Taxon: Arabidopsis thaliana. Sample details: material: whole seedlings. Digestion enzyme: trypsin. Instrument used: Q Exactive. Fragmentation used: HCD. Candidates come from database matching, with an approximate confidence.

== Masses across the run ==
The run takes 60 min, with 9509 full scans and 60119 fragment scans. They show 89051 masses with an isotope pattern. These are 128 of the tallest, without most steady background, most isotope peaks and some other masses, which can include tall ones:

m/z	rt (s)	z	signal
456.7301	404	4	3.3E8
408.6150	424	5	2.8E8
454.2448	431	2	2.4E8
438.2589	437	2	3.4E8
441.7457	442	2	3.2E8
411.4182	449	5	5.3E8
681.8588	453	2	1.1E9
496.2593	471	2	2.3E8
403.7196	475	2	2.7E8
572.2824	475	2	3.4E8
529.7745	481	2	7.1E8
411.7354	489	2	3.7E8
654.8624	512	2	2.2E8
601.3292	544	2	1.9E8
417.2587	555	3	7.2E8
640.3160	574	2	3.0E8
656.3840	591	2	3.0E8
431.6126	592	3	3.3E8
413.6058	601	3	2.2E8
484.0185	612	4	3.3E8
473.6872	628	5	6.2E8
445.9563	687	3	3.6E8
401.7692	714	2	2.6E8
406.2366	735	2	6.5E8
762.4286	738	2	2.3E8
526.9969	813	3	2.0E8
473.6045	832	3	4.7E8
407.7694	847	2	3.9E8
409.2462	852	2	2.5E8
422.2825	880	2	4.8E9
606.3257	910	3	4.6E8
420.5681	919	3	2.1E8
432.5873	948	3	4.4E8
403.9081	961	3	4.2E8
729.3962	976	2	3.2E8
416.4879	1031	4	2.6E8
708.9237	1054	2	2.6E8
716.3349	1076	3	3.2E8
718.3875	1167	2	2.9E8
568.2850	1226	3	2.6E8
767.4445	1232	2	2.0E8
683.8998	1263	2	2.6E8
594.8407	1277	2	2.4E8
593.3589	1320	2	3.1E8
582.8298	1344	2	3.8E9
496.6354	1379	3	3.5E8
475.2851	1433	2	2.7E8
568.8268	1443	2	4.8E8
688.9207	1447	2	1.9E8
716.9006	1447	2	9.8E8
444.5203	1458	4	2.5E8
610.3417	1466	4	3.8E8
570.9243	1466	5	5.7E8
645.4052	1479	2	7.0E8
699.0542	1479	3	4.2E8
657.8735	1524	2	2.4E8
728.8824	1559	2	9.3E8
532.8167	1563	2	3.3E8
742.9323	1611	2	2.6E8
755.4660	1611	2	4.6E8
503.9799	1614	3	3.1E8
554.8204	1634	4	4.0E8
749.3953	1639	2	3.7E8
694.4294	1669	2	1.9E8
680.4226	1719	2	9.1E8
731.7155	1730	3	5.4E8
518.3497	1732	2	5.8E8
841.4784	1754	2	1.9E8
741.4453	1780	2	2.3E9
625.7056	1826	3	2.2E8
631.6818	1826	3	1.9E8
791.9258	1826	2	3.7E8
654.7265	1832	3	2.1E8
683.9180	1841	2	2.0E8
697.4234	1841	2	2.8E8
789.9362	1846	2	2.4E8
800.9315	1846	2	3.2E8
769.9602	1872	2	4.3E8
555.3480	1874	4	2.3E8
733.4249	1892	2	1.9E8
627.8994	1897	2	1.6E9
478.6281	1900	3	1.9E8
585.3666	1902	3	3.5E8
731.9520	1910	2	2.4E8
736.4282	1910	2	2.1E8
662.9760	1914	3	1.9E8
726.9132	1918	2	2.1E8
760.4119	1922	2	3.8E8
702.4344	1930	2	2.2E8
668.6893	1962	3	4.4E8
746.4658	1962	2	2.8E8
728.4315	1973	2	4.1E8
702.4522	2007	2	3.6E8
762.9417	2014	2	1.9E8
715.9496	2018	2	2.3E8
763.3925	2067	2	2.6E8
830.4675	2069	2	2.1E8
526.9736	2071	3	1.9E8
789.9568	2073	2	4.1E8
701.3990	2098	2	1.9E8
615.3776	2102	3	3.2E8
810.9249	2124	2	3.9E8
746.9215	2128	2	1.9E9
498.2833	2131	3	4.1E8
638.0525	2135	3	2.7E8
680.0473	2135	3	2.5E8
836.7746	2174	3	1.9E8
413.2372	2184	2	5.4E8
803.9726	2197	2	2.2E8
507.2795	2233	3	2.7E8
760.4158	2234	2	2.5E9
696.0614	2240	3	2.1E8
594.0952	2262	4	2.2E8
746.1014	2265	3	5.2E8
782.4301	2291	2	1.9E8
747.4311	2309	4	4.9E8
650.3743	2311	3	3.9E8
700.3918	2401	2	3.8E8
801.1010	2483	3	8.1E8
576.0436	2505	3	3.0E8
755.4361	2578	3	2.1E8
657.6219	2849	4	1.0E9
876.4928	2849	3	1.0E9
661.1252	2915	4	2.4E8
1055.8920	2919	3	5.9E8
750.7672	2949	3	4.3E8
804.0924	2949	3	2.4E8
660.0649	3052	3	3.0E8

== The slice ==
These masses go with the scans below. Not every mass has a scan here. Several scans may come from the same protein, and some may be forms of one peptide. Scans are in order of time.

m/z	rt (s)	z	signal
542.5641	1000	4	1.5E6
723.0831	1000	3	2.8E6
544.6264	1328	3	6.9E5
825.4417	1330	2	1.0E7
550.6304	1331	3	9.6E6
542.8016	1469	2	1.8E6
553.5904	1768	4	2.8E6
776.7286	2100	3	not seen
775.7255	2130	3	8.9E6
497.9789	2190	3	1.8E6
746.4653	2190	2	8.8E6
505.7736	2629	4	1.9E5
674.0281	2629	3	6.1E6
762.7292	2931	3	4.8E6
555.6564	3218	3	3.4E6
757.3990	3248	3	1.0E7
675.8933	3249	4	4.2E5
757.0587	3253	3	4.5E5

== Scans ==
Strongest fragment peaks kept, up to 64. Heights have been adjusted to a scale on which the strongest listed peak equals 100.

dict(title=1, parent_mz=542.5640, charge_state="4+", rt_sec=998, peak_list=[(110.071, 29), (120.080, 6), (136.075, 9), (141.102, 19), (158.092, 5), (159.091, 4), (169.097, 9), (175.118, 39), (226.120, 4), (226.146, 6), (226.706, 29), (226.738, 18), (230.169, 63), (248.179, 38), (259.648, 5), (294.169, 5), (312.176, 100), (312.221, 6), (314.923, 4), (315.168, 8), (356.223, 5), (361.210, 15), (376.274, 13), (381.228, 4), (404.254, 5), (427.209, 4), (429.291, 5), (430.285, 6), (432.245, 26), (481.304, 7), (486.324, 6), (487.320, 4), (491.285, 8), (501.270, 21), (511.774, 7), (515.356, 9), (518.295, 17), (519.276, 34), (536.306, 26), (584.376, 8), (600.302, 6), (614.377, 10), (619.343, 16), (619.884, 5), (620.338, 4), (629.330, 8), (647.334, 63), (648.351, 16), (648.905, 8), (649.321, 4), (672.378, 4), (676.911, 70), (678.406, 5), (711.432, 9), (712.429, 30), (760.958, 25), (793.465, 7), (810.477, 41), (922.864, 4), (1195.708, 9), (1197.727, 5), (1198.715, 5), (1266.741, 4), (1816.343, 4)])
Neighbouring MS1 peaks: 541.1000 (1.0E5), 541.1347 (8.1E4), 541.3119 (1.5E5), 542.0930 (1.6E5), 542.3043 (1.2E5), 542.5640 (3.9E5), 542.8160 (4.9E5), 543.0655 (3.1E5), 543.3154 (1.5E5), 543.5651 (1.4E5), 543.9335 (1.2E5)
Likeliest peptide: [TMT6plex]-MASQPAGGAK[TMT6plex]PPTVQIR
Confidence: 0.99
From: Ras-related protein RABD2b (RABD2B, Q9FPJ4)
Fragment matches: 175.118 = y1, 810.477 = y7, 584.376 = y8++, 619.884 = y9++, 676.911 = y11++, 712.429 = y12++, 760.958 = y13++, 361.210 = b1, 432.245 = b2, 519.276 = b3, 647.334 = b4, 158.092 = y1-NH3, 501.270 = b3-H2O, 629.330 = b4-H2O, 404.254 = a2, 491.285 = a3, 619.343 = a4, 141.102 = int(PA-CO), 169.097 = int(PA), 226.120 = int(QP), 486.324 = int(GAK[TMT6plex]), 711.432 = int(PAGGAK[TMT6plex]), 230.169 = intact tag, 620.338 = a4 isotope

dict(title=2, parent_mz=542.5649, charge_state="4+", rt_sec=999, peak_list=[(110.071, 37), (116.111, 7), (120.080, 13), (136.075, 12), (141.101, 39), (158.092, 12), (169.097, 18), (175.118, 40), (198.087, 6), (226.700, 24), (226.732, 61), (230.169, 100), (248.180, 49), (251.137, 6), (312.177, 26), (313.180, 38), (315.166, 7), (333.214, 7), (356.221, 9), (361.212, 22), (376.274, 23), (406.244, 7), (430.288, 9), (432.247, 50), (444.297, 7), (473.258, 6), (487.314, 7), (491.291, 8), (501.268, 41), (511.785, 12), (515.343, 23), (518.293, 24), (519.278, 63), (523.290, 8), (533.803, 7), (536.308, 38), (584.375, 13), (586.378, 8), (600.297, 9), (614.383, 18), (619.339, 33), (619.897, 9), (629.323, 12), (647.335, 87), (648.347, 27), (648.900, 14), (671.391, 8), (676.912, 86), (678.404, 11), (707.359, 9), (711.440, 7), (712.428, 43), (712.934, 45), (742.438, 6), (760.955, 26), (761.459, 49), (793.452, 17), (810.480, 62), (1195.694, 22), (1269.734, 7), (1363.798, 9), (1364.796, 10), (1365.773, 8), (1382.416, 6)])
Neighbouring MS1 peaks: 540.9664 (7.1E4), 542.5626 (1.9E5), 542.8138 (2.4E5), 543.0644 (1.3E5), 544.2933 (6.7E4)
Same precursor as scan 1 and at about the same time. Recurring here: scan 1's b4, y1, y7, y8++, y9++, y11++, y12++ and y13++.
Likeliest peptide: [TMT6plex]-MASQPAGGAK[TMT6plex]PPTVQIR
Confidence: 0.99
From: Ras-related protein RABD2b (RABD2B, Q9FPJ4)
Fragment matches: 175.118 = y1, 810.480 = y7, 584.375 = y8++, 619.897 = y9++, 676.912 = y11++, 712.428 = y12++, 760.955 = y13++, 361.212 = b1, 432.247 = b2, 519.278 = b3, 647.335 = b4, 158.092 = y1-NH3, 793.452 = y7-NH3, 501.268 = b3-H2O, 629.323 = b4-H2O, 333.214 = a1, 491.291 = a3, 619.339 = a4, 141.101 = int(PA-CO), 169.097 = int(PA), 523.290 = int(PPTVQ), 711.440 = int(PAGGAK[TMT6plex]), 230.169 = intact tag, 648.347 = b4 isotope, 712.934 = y12++ isotope

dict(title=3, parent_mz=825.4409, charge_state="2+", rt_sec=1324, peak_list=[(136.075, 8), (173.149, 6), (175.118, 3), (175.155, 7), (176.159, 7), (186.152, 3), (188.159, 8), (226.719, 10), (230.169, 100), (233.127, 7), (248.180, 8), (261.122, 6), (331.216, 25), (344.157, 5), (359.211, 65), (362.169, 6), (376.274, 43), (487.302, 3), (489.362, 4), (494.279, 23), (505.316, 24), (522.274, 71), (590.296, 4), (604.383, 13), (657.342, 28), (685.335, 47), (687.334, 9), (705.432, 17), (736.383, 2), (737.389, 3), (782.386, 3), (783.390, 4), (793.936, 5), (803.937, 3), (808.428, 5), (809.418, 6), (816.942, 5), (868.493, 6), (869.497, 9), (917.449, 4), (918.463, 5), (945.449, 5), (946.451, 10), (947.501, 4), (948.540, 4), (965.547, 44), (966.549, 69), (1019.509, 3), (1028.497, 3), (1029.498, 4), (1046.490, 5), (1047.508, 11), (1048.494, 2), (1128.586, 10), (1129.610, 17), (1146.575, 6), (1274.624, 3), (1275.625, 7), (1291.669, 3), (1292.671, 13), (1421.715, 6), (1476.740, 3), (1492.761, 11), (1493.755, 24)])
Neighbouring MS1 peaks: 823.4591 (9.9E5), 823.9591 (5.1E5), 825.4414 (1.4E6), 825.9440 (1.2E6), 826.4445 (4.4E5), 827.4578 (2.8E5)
Likeliest peptide: [TMT6plex]-EYYPYTVEK[TMT6plex]
Confidence: 0.99
From: Outer envelope pore protein 16-3, chloroplastic/mitochondrial (OEP163, O48528)
Fragment matches: 376.274 = y1, 505.316 = y2, 604.383 = y3, 705.432 = y4, 868.493 = y5, 965.547 = y6, 1291.669 = y8, 359.211 = b1, 522.274 = b2, 685.335 = b3, 782.386 = b4, 945.449 = b5, 1046.490 = b6, 487.302 = y2-H2O, 331.216 = a1, 494.279 = a2, 657.342 = a3, 917.449 = a5, 233.127 = int(YP-CO), 261.122 = int(YP), 344.157 = int(PYT-H2O), 362.169 = int(PYT), 136.075 = immonium Y, 230.169 = intact tag

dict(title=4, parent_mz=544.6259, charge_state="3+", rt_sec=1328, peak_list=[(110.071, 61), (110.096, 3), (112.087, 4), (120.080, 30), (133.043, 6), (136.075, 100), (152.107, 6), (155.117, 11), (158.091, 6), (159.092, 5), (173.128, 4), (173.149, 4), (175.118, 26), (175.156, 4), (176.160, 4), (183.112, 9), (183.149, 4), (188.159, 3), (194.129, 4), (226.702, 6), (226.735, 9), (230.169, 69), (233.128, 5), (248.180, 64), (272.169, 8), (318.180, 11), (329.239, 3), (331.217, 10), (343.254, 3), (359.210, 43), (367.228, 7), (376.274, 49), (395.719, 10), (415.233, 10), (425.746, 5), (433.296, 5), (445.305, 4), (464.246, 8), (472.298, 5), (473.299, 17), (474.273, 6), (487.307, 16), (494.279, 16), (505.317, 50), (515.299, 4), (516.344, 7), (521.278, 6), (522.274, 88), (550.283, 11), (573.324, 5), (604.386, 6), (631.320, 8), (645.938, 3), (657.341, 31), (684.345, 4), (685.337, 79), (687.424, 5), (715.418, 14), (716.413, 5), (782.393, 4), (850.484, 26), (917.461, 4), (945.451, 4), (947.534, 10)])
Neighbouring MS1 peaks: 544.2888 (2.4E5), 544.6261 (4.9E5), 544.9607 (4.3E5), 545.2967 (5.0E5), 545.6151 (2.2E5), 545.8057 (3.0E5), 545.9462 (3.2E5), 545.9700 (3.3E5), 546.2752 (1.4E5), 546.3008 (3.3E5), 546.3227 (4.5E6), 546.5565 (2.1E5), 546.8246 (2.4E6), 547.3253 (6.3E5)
Relative to scan 3, the neutral mass is about 18.01 Da lighter. The peaks in common include that scan's b1, b2, b3, b4, b5, y1, y2 and y3. Moved by the same mass: scan 3's y4 to 687.424, y5 to 850.484, y6 to 947.534.
Likeliest peptide: [TMT6plex]-EYYPYT[Dehydrated]VEK[TMT6plex]
Confidence: 0.90
From: Outer envelope pore protein 16-3, chloroplastic/mitochondrial (OEP163, O48528)
Fragment matches: 376.274 = y1, 505.317 = y2, 604.386 = y3, 687.424 = y4, 850.484 = y5, 425.746 = y5++, 947.534 = y6, 474.273 = y6++, 359.210 = b1, 522.274 = b2, 685.337 = b3, 782.393 = b4, 945.451 = b5, 487.307 = y2-H2O, 331.217 = a1, 494.279 = a2, 657.341 = a3, 917.461 = a5, 155.117 = int(T[Dehydrated]V-CO), 183.112 = int(T[Dehydrated]V), 136.075 = immonium Y, 230.169 = intact tag

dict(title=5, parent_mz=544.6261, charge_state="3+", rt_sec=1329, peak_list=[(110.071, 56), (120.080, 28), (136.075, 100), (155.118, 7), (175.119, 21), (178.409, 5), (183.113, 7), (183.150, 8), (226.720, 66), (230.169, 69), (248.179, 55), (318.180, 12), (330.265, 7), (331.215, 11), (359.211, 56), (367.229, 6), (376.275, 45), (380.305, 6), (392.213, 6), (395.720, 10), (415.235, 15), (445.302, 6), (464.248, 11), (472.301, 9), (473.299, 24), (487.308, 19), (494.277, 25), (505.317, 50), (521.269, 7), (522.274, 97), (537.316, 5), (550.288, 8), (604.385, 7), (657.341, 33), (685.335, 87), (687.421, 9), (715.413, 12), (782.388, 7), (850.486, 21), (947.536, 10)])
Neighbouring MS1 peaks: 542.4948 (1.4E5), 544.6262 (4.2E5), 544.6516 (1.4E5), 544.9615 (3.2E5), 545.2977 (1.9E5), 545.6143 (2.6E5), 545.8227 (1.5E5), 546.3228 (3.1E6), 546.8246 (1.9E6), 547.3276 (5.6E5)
Same precursor as scan 4 and at about the same time. Shared peaks include that scan's b3, b4, y1, y2, y3, y4, y5 and y6.
Likeliest peptide: [TMT6plex]-EYYPYT[Dehydrated]VEK[TMT6plex]
Confidence: 0.90
From: Outer envelope pore protein 16-3, chloroplastic/mitochondrial (OEP163, O48528)
Fragment matches: 376.275 = y1, 505.317 = y2, 604.385 = y3, 687.421 = y4, 850.486 = y5, 947.536 = y6, 359.211 = b1, 522.274 = b2, 685.335 = b3, 782.388 = b4, 487.308 = y2-H2O, 331.215 = a1, 494.277 = a2, 657.341 = a3, 155.118 = int(T[Dehydrated]V-CO), 183.113 = int(T[Dehydrated]V), 136.075 = immonium Y, 230.169 = intact tag

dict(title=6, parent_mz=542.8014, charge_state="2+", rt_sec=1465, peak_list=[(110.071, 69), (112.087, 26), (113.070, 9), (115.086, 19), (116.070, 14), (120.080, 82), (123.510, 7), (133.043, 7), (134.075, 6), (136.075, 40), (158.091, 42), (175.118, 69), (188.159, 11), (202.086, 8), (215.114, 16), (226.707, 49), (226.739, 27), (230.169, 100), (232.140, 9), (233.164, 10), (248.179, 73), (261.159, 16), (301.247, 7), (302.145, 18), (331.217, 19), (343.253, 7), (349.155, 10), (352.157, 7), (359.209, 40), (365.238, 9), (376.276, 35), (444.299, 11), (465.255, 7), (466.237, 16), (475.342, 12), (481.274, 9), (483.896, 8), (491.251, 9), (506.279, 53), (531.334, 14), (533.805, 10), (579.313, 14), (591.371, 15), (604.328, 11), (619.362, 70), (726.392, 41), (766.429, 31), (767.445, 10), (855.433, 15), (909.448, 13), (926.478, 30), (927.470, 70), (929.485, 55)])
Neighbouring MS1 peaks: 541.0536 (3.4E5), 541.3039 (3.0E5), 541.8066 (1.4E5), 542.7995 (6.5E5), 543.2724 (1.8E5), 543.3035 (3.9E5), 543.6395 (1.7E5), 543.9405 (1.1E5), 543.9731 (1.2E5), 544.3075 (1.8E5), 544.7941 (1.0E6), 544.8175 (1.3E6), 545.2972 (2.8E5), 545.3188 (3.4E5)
Likeliest peptide: [TMT6plex]-EFIFSGR
Confidence: 0.99
From: aspartyl aminopeptidase (AT9943_LOCUS18332, A0A7G2F5U0)
Fragment matches: 175.118 = y1, 232.140 = y2, 466.237 = y4, 579.313 = y5, 726.392 = y6, 359.209 = b1, 506.279 = b2, 619.362 = b3, 766.429 = b4, 158.091 = y1-NH3, 215.114 = y2-NH3, 302.145 = y3-NH3, 331.217 = a1, 591.371 = a3, 533.805 = precursor-H2O++, 112.087 = immonium R-NH3, 120.080 = immonium F, 230.169 = intact tag, 767.445 = b4 isotope

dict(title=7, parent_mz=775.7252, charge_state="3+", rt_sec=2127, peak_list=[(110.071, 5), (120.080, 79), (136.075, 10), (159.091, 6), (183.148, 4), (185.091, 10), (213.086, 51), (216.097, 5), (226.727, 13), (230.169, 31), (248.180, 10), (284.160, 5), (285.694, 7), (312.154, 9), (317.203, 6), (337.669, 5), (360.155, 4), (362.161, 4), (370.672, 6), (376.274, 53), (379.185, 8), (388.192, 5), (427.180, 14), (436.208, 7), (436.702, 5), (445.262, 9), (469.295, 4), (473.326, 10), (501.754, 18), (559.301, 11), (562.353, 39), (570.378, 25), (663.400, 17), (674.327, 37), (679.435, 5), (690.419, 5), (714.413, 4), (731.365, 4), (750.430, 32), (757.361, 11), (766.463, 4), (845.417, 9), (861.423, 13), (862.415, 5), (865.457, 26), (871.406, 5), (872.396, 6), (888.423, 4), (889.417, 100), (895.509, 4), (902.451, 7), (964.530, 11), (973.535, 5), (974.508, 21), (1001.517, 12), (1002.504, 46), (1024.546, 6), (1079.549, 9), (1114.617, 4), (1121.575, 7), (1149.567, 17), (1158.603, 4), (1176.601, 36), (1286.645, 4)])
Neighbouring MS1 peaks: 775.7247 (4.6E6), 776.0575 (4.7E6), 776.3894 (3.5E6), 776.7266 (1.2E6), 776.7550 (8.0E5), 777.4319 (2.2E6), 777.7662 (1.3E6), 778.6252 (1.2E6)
Likeliest peptide: [TMT6plex]-SQNDTNLFPDVDSTWK[TMT6plex]
Confidence: 0.99
From: CBS domain-containing protein CBSX2, chloroplastic (CBSX2, Q9C5D0)
Fragment matches: 376.274 = y1, 562.353 = y2, 663.400 = y3, 750.430 = y4, 865.457 = y5, 964.530 = y6, 1079.549 = y7, 1176.601 = y8, 317.203 = b1, 445.262 = b2, 559.301 = b3, 674.327 = b4, 889.417 = b6, 1002.504 = b7, 1149.567 = b8, 1158.603 = y8-H2O, 757.361 = b5-H2O, 871.406 = b6-H2O, 872.396 = b6-NH3, 861.423 = a6, 974.508 = a7, 1121.575 = a8, 185.091 = int(PD-CO), 213.086 = int(PD), 216.097 = int(TN), 312.154 = int(PDV), 360.155 = int(FPD), 427.180 = int(PDVD), 120.080 = immonium F, 159.091 = immonium W, 230.169 = intact tag, 862.415 = a6 isotope
Probably co-isolated: [TMT6plex]-VSWQDGVLGTNC[Carbamidomethyl]PIPPK[TMT6plex], 3+, precursor 776.09. Ions: 473.326 = y2, 570.378 = y3, 902.451 = b6, 1001.517 = b7, 1114.617 = b8

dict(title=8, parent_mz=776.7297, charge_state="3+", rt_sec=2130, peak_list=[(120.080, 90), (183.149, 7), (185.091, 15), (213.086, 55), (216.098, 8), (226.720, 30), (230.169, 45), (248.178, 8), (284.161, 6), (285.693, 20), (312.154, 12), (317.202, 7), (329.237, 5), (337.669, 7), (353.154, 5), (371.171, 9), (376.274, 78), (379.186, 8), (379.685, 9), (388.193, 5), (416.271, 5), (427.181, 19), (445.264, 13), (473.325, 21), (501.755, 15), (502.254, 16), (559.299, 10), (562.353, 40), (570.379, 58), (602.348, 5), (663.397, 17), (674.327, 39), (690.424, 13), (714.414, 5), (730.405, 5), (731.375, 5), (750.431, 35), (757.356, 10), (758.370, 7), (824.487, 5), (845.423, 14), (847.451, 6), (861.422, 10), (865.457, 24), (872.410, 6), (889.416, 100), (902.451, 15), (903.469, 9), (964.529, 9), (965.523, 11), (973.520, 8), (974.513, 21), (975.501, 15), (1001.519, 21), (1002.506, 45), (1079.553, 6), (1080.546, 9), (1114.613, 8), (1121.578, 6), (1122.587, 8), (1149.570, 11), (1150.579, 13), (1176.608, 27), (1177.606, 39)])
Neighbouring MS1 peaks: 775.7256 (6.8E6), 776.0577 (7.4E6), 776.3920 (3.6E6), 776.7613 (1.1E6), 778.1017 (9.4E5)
Likeliest peptide: [TMT6plex]-SQNDTNLFPDVDSTWK[TMT6plex] as its M+3 isotope
Confidence: 0.99
From: CBS domain-containing protein CBSX2, chloroplastic (CBSX2, Q9C5D0)
Fragment matches: 376.274 = y1, 562.353 = y2, 663.397 = y3, 750.431 = y4, 865.457 = y5, 964.529 = y6, 1079.553 = y7, 1176.608 = y8, 317.202 = b1, 445.264 = b2, 559.299 = b3, 674.327 = b4, 889.416 = b6, 1002.506 = b7, 1149.570 = b8, 847.451 = y5-H2O, 861.422 = a6, 974.513 = a7, 1121.578 = a8, 185.091 = int(PD-CO), 213.086 = int(PD), 216.098 = int(TN), 312.154 = int(PDV), 427.181 = int(PDVD), 120.080 = immonium F, 230.169 = intact tag, 965.523 = y6 isotope, 975.501 = a7 isotope, 1080.546 = y7 isotope, 1122.587 = a8 isotope, 1150.579 = b8 isotope, 1177.606 = y8 isotope

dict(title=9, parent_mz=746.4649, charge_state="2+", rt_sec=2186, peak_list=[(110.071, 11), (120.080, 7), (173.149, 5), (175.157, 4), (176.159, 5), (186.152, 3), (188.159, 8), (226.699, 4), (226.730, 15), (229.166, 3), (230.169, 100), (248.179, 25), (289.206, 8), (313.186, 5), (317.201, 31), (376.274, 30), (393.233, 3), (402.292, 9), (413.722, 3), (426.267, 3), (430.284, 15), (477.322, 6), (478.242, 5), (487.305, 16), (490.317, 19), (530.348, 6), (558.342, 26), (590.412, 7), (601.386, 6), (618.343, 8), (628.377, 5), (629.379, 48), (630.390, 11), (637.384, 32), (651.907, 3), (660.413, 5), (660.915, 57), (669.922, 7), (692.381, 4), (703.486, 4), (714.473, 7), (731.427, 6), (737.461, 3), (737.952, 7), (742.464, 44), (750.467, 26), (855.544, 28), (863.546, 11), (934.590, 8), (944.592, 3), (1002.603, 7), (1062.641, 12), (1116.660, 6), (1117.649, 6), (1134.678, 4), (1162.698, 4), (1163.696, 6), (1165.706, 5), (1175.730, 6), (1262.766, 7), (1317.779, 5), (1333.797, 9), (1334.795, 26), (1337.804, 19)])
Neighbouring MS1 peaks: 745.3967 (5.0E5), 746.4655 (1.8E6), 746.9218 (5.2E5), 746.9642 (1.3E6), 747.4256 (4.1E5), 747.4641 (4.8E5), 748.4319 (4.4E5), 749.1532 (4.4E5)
Likeliest peptide: [TMT6plex]-SLGAAIIFNK[TMT6plex]
Confidence: 0.99
From: Aquaporin PIP1-2 (PIP1-2, Q06611)
Fragment matches: 376.274 = y1, 490.317 = y2, 637.384 = y3, 750.467 = y4, 863.546 = y5, 934.590 = y6, 1062.641 = y8, 1175.730 = y9, 317.201 = b1, 430.284 = b2, 487.305 = b3, 558.342 = b4, 629.379 = b5, 742.464 = b6, 855.544 = b7, 1116.660 = b9, 289.206 = a1, 402.292 = a2, 530.348 = a4, 601.386 = a5, 714.473 = a6, 737.461 = precursor-H2O++, 737.952 = precursor-NH3++, 313.186 = int(LGAA), 120.080 = immonium F, 230.169 = intact tag, 630.390 = b5 isotope, 1117.649 = b9 isotope

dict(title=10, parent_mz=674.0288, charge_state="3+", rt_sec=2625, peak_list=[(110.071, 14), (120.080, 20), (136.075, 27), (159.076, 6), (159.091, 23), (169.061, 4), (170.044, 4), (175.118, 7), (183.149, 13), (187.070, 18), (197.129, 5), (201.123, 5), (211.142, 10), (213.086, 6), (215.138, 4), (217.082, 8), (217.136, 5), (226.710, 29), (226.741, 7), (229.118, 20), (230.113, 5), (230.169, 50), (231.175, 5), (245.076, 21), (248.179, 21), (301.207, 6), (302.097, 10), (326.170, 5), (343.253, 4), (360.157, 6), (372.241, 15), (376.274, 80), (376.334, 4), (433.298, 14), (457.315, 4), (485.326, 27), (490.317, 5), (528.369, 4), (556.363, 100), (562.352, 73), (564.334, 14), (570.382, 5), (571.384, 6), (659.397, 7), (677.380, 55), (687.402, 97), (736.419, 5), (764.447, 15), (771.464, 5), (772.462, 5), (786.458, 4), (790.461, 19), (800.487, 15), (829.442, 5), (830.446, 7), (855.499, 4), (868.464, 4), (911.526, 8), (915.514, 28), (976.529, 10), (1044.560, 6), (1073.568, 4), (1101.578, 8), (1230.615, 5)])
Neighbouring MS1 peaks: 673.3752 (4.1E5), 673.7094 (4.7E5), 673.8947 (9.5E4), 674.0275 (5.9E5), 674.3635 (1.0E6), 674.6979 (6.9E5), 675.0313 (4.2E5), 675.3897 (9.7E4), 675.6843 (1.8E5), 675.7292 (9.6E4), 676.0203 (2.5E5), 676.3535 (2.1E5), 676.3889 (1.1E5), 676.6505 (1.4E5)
Likeliest peptide: [TMT6plex]-AALAMIDEGELDWK[TMT6plex]
Confidence: 0.99
From: Soluble inorganic pyrophosphatase 6, chloroplastic (PPA6, Q9LXC9)
Fragment matches: 376.274 = y1, 562.352 = y2, 677.380 = y3, 790.461 = y4, 976.529 = y6, 301.207 = b1, 372.241 = b2, 485.326 = b3, 556.363 = b4, 687.402 = b5, 800.487 = b6, 915.514 = b7, 1044.560 = b8, 1101.578 = b9, 1230.615 = b10, 772.462 = y4-H2O, 528.369 = a4, 1073.568 = a9, 159.076 = int(EG-CO), 169.061 = int(EG-H2O), 187.070 = int(EG), 201.123 = int(ID-CO), 217.082 = int(DE-CO), 229.118 = int(ID), 245.076 = int(DE), 302.097 = int(DEG), 360.157 = int(MID), 159.091 = immonium W, 230.169 = intact tag, 231.175 = intact tag isotope

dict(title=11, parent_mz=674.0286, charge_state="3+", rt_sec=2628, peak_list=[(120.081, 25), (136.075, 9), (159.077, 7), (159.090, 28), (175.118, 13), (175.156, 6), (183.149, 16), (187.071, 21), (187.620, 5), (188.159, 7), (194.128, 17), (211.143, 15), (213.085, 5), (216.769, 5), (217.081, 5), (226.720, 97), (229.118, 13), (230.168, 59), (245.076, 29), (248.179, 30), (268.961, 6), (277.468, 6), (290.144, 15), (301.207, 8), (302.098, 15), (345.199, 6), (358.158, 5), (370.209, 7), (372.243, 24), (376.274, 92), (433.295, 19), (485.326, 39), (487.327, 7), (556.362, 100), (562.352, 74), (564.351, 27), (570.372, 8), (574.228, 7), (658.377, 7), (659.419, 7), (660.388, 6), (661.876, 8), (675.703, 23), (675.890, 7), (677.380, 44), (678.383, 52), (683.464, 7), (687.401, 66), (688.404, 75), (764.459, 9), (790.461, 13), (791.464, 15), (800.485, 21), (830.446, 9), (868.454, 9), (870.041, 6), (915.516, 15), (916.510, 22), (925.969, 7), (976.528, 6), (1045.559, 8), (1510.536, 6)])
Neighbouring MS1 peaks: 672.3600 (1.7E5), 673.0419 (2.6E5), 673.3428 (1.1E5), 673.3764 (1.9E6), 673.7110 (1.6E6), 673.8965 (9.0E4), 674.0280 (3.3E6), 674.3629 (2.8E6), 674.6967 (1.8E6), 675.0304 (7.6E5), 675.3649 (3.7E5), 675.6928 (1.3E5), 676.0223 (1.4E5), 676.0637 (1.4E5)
Same precursor as scan 10 and at about the same time. Recurring here: that scan's b5, b6, b7, y1, y2, y3, y4 and y6.
Likeliest peptide: [TMT6plex]-AALAMIDEGELDWK[TMT6plex]
Confidence: 0.99
From: Soluble inorganic pyrophosphatase 6, chloroplastic (PPA6, Q9LXC9)
Fragment matches: 376.274 = y1, 562.352 = y2, 677.380 = y3, 790.461 = y4, 976.528 = y6, 301.207 = b1, 372.243 = b2, 485.326 = b3, 556.362 = b4, 687.401 = b5, 800.485 = b6, 915.516 = b7, 302.098 = int(DEG), 358.158 = int(IDE), 159.090 = immonium W, 230.168 = intact tag

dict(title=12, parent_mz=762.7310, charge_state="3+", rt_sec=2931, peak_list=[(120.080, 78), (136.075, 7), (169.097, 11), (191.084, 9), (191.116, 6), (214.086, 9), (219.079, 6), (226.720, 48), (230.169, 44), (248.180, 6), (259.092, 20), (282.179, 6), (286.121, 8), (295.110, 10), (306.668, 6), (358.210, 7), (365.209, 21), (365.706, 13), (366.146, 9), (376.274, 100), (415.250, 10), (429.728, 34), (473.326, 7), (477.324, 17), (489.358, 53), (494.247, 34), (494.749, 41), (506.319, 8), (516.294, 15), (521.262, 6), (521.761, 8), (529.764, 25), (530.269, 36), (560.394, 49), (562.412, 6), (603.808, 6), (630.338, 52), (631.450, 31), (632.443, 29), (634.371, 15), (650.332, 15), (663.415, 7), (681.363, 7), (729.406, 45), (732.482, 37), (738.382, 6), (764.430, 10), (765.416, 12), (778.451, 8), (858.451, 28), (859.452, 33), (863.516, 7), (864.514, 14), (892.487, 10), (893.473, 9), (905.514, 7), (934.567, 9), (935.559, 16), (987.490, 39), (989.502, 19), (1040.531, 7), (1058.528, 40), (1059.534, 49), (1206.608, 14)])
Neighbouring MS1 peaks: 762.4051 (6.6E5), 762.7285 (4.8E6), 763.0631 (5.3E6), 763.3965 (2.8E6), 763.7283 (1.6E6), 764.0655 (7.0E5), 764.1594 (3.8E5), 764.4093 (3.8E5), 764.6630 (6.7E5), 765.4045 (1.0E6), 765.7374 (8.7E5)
Likeliest peptide: [TMT6plex]-NATNVEEAFM[Oxidation]AMTAAIK[TMT6plex]
Confidence: 0.95
Alternatives: [TMT6plex]-NATNVEEAFMAM[Oxidation]TAAIK[TMT6plex] (0.05)
The site of the modification is ambiguous.
From: Ras-related protein RABD2b (RABD2B, Q9FPJ4) (or a close relative)
Fragment matches (best match): 376.274 = y1, 489.358 = y2, 560.394 = y3, 732.482 = y5, 863.516 = y6, 934.567 = y7, 415.250 = b2, 516.294 = b3, 630.338 = b4, 729.406 = b5, 858.451 = b6, 987.490 = b7, 1058.528 = b8, 1040.531 = b8-H2O, 191.084 = int(M[Oxidation]A-CO), 219.079 = int(M[Oxidation]A), 259.092 = int(EE), 295.110 = int(FM[Oxidation]), 366.146 = int(AFM[Oxidation]), 120.080 = immonium F, 230.169 = intact tag, 1059.534 = b8 isotope

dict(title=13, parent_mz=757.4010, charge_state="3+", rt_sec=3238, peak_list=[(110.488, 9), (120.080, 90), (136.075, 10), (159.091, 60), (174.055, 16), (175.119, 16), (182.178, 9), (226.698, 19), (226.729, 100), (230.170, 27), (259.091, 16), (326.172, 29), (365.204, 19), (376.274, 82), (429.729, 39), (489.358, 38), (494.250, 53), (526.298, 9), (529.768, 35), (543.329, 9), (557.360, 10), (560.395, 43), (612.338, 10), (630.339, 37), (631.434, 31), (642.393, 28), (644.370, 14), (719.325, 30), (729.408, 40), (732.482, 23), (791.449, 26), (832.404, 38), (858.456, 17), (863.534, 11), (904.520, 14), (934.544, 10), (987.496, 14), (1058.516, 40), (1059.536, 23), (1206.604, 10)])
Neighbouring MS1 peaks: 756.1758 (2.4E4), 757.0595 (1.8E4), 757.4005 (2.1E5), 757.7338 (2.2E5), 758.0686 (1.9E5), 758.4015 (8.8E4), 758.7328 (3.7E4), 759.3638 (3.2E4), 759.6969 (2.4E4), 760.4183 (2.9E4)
Relative to scan 12, this peptide measures about 15.99 Da lighter. Shared peaks include scan 12's b6, b7, b8, y1, y2, y3, y5 and y6.
Likeliest peptide: [TMT6plex]-NATNVEEAFMAMTAAIK[TMT6plex]
Confidence: 0.99
From: Ras-related protein RABD2b (RABD2B, Q9FPJ4) (or a close relative)
Fragment matches: 376.274 = y1, 489.358 = y2, 560.395 = y3, 631.434 = y4, 732.482 = y5, 863.534 = y6, 934.544 = y7, 630.339 = b4, 729.408 = b5, 858.456 = b6, 987.496 = b7, 1058.516 = b8, 612.338 = b4-H2O, 259.091 = int(EE), 120.080 = immonium F, 230.170 = intact tag, 1059.536 = b8 isotope

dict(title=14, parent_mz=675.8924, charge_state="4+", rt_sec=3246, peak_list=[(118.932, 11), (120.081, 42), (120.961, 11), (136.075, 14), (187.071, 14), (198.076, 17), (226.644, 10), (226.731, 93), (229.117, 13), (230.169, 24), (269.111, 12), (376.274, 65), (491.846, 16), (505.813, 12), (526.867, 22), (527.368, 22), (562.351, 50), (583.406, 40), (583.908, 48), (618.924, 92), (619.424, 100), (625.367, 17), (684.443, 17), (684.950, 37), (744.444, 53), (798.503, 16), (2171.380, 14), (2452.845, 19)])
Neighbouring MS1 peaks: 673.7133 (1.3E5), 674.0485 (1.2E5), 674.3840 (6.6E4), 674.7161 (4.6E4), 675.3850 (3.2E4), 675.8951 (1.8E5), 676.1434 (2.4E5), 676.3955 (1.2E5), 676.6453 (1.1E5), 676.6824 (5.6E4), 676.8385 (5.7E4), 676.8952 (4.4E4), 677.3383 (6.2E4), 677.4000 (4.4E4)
Likeliest peptide: [TMT6plex]-IK[TMT6plex]PLAALAMIDEGELDWK[TMT6plex]
Confidence: 0.90
From: Soluble inorganic pyrophosphatase 6, chloroplastic (PPA6, Q9LXC9)
Fragment matches: 376.274 = y1, 562.351 = y2, 526.867 = b6++, 583.406 = b7++, 618.924 = b8++, 684.443 = b9++, 798.503 = b11++, 230.169 = intact tag, 527.368 = b6++ isotope, 583.908 = b7++ isotope, 619.424 = b8++ isotope

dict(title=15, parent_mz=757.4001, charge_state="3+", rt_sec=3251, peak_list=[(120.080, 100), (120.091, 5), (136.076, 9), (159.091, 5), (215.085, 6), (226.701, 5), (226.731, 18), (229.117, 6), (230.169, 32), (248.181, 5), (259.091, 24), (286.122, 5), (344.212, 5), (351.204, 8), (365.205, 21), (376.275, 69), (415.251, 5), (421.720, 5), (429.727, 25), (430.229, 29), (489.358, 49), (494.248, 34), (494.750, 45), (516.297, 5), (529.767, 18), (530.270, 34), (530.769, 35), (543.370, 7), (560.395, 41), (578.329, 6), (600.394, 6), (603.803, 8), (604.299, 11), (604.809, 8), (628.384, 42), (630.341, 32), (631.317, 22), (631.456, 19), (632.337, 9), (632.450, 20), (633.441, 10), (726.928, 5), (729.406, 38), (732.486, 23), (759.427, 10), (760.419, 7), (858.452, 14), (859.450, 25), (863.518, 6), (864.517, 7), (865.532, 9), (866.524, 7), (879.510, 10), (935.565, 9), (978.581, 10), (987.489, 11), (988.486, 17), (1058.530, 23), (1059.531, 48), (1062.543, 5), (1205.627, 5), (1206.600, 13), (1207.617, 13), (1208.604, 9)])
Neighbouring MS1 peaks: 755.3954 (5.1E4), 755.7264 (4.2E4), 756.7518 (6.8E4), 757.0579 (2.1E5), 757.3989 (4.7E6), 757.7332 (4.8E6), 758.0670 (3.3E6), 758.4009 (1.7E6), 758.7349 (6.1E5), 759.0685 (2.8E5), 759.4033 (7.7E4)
The same precursor as scan 13 and at about the same time. Recurring here: scan 13's b6, b7, b8, y1, y2, y3, y5 and y6.
Likeliest peptide: [TMT6plex]-NATNVEEAFMAMTAAIK[TMT6plex]
Confidence: 0.99
From: Ras-related protein RABD2b (RABD2B, Q9FPJ4) (or a close relative)
Fragment matches: 376.275 = y1, 489.358 = y2, 560.395 = y3, 732.486 = y5, 863.518 = y6, 344.212 = b1, 415.251 = b2, 516.297 = b3, 630.341 = b4, 729.406 = b5, 858.452 = b6, 987.489 = b7, 1058.530 = b8, 543.370 = y3-NH3, 120.080 = immonium F, 230.169 = intact tag

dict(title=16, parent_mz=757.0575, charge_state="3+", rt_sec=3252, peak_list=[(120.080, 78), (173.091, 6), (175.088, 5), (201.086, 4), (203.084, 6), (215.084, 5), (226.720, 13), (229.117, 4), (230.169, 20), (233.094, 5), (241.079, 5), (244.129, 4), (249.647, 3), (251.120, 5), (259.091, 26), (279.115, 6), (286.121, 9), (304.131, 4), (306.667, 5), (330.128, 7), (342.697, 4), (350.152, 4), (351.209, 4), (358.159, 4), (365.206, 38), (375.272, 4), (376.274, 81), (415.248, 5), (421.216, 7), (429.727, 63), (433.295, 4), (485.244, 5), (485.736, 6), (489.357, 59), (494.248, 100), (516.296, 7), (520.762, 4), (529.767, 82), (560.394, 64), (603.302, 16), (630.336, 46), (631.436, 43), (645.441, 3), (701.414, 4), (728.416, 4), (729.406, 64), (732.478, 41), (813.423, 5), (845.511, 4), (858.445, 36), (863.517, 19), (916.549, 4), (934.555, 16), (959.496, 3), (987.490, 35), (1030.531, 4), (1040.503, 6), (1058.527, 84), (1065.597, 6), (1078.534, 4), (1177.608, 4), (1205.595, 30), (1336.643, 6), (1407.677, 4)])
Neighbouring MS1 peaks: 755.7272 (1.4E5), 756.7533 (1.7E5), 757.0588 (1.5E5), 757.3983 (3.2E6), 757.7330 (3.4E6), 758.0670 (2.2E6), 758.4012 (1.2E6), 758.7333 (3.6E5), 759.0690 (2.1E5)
Likeliest peptide: unassigned

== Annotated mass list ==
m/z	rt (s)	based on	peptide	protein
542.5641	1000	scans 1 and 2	[TMT6plex]-MASQPAGGAK[TMT6plex]PPTVQIR	RABD2B
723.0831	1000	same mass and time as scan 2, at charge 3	[TMT6plex]-MASQPAGGAK[TMT6plex]PPTVQIR	RABD2B
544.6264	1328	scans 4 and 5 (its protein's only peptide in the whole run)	[TMT6plex]-EYYPYT[Dehydrated]VEK[TMT6plex]	OEP163 (rests on one peptide)
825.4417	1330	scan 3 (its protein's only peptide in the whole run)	[TMT6plex]-EYYPYTVEK[TMT6plex]	OEP163 (rests on one peptide)
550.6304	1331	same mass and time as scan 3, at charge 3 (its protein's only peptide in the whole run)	[TMT6plex]-EYYPYTVEK[TMT6plex]	OEP163 (rests on one peptide)
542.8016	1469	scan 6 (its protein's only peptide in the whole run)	[TMT6plex]-EFIFSGR	aspartyl aminopeptidase (A0A7G2F5U0) (rests on one peptide)
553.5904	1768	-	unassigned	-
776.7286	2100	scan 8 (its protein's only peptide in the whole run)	[TMT6plex]-SQNDTNLFPDVDSTWK[TMT6plex] as its M+3 isotope	CBSX2 (rests on one peptide)
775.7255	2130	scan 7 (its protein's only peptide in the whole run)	[TMT6plex]-SQNDTNLFPDVDSTWK[TMT6plex]	CBSX2 (rests on one peptide)
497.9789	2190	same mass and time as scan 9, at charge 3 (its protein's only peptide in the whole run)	[TMT6plex]-SLGAAIIFNK[TMT6plex]	PIP1-2 (rests on one peptide)
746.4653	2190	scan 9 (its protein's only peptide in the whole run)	[TMT6plex]-SLGAAIIFNK[TMT6plex]	PIP1-2 (rests on one peptide)
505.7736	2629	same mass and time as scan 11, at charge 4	[TMT6plex]-AALAMIDEGELDWK[TMT6plex]	PPA6
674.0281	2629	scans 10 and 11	[TMT6plex]-AALAMIDEGELDWK[TMT6plex]	PPA6
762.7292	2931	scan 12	[TMT6plex]-NATNVEEAFM[Oxidation]AMTAAIK[TMT6plex] (site uncertain)	RABD2B (or a close relative)
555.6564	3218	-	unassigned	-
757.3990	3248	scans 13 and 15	[TMT6plex]-NATNVEEAFMAMTAAIK[TMT6plex]	RABD2B (or a close relative)
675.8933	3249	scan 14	[TMT6plex]-IK[TMT6plex]PLAALAMIDEGELDWK[TMT6plex]	PPA6
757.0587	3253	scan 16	unassigned	-

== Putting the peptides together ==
- Scans 1, 2, 12, 13 and 15: 2 peptides of Ras-related protein RABD2b (RABD2B, Q9FPJ4). These scans cover residues 154-170 and 173-189 of its 202 residues. 1 of the peptides could also come from a close relative.
- Scans 10, 11 and 14: 2 peptides of Soluble inorganic pyrophosphatase 6, chloroplastic (PPA6, Q9LXC9). These scans cover residues 195-212 of its 300 residues.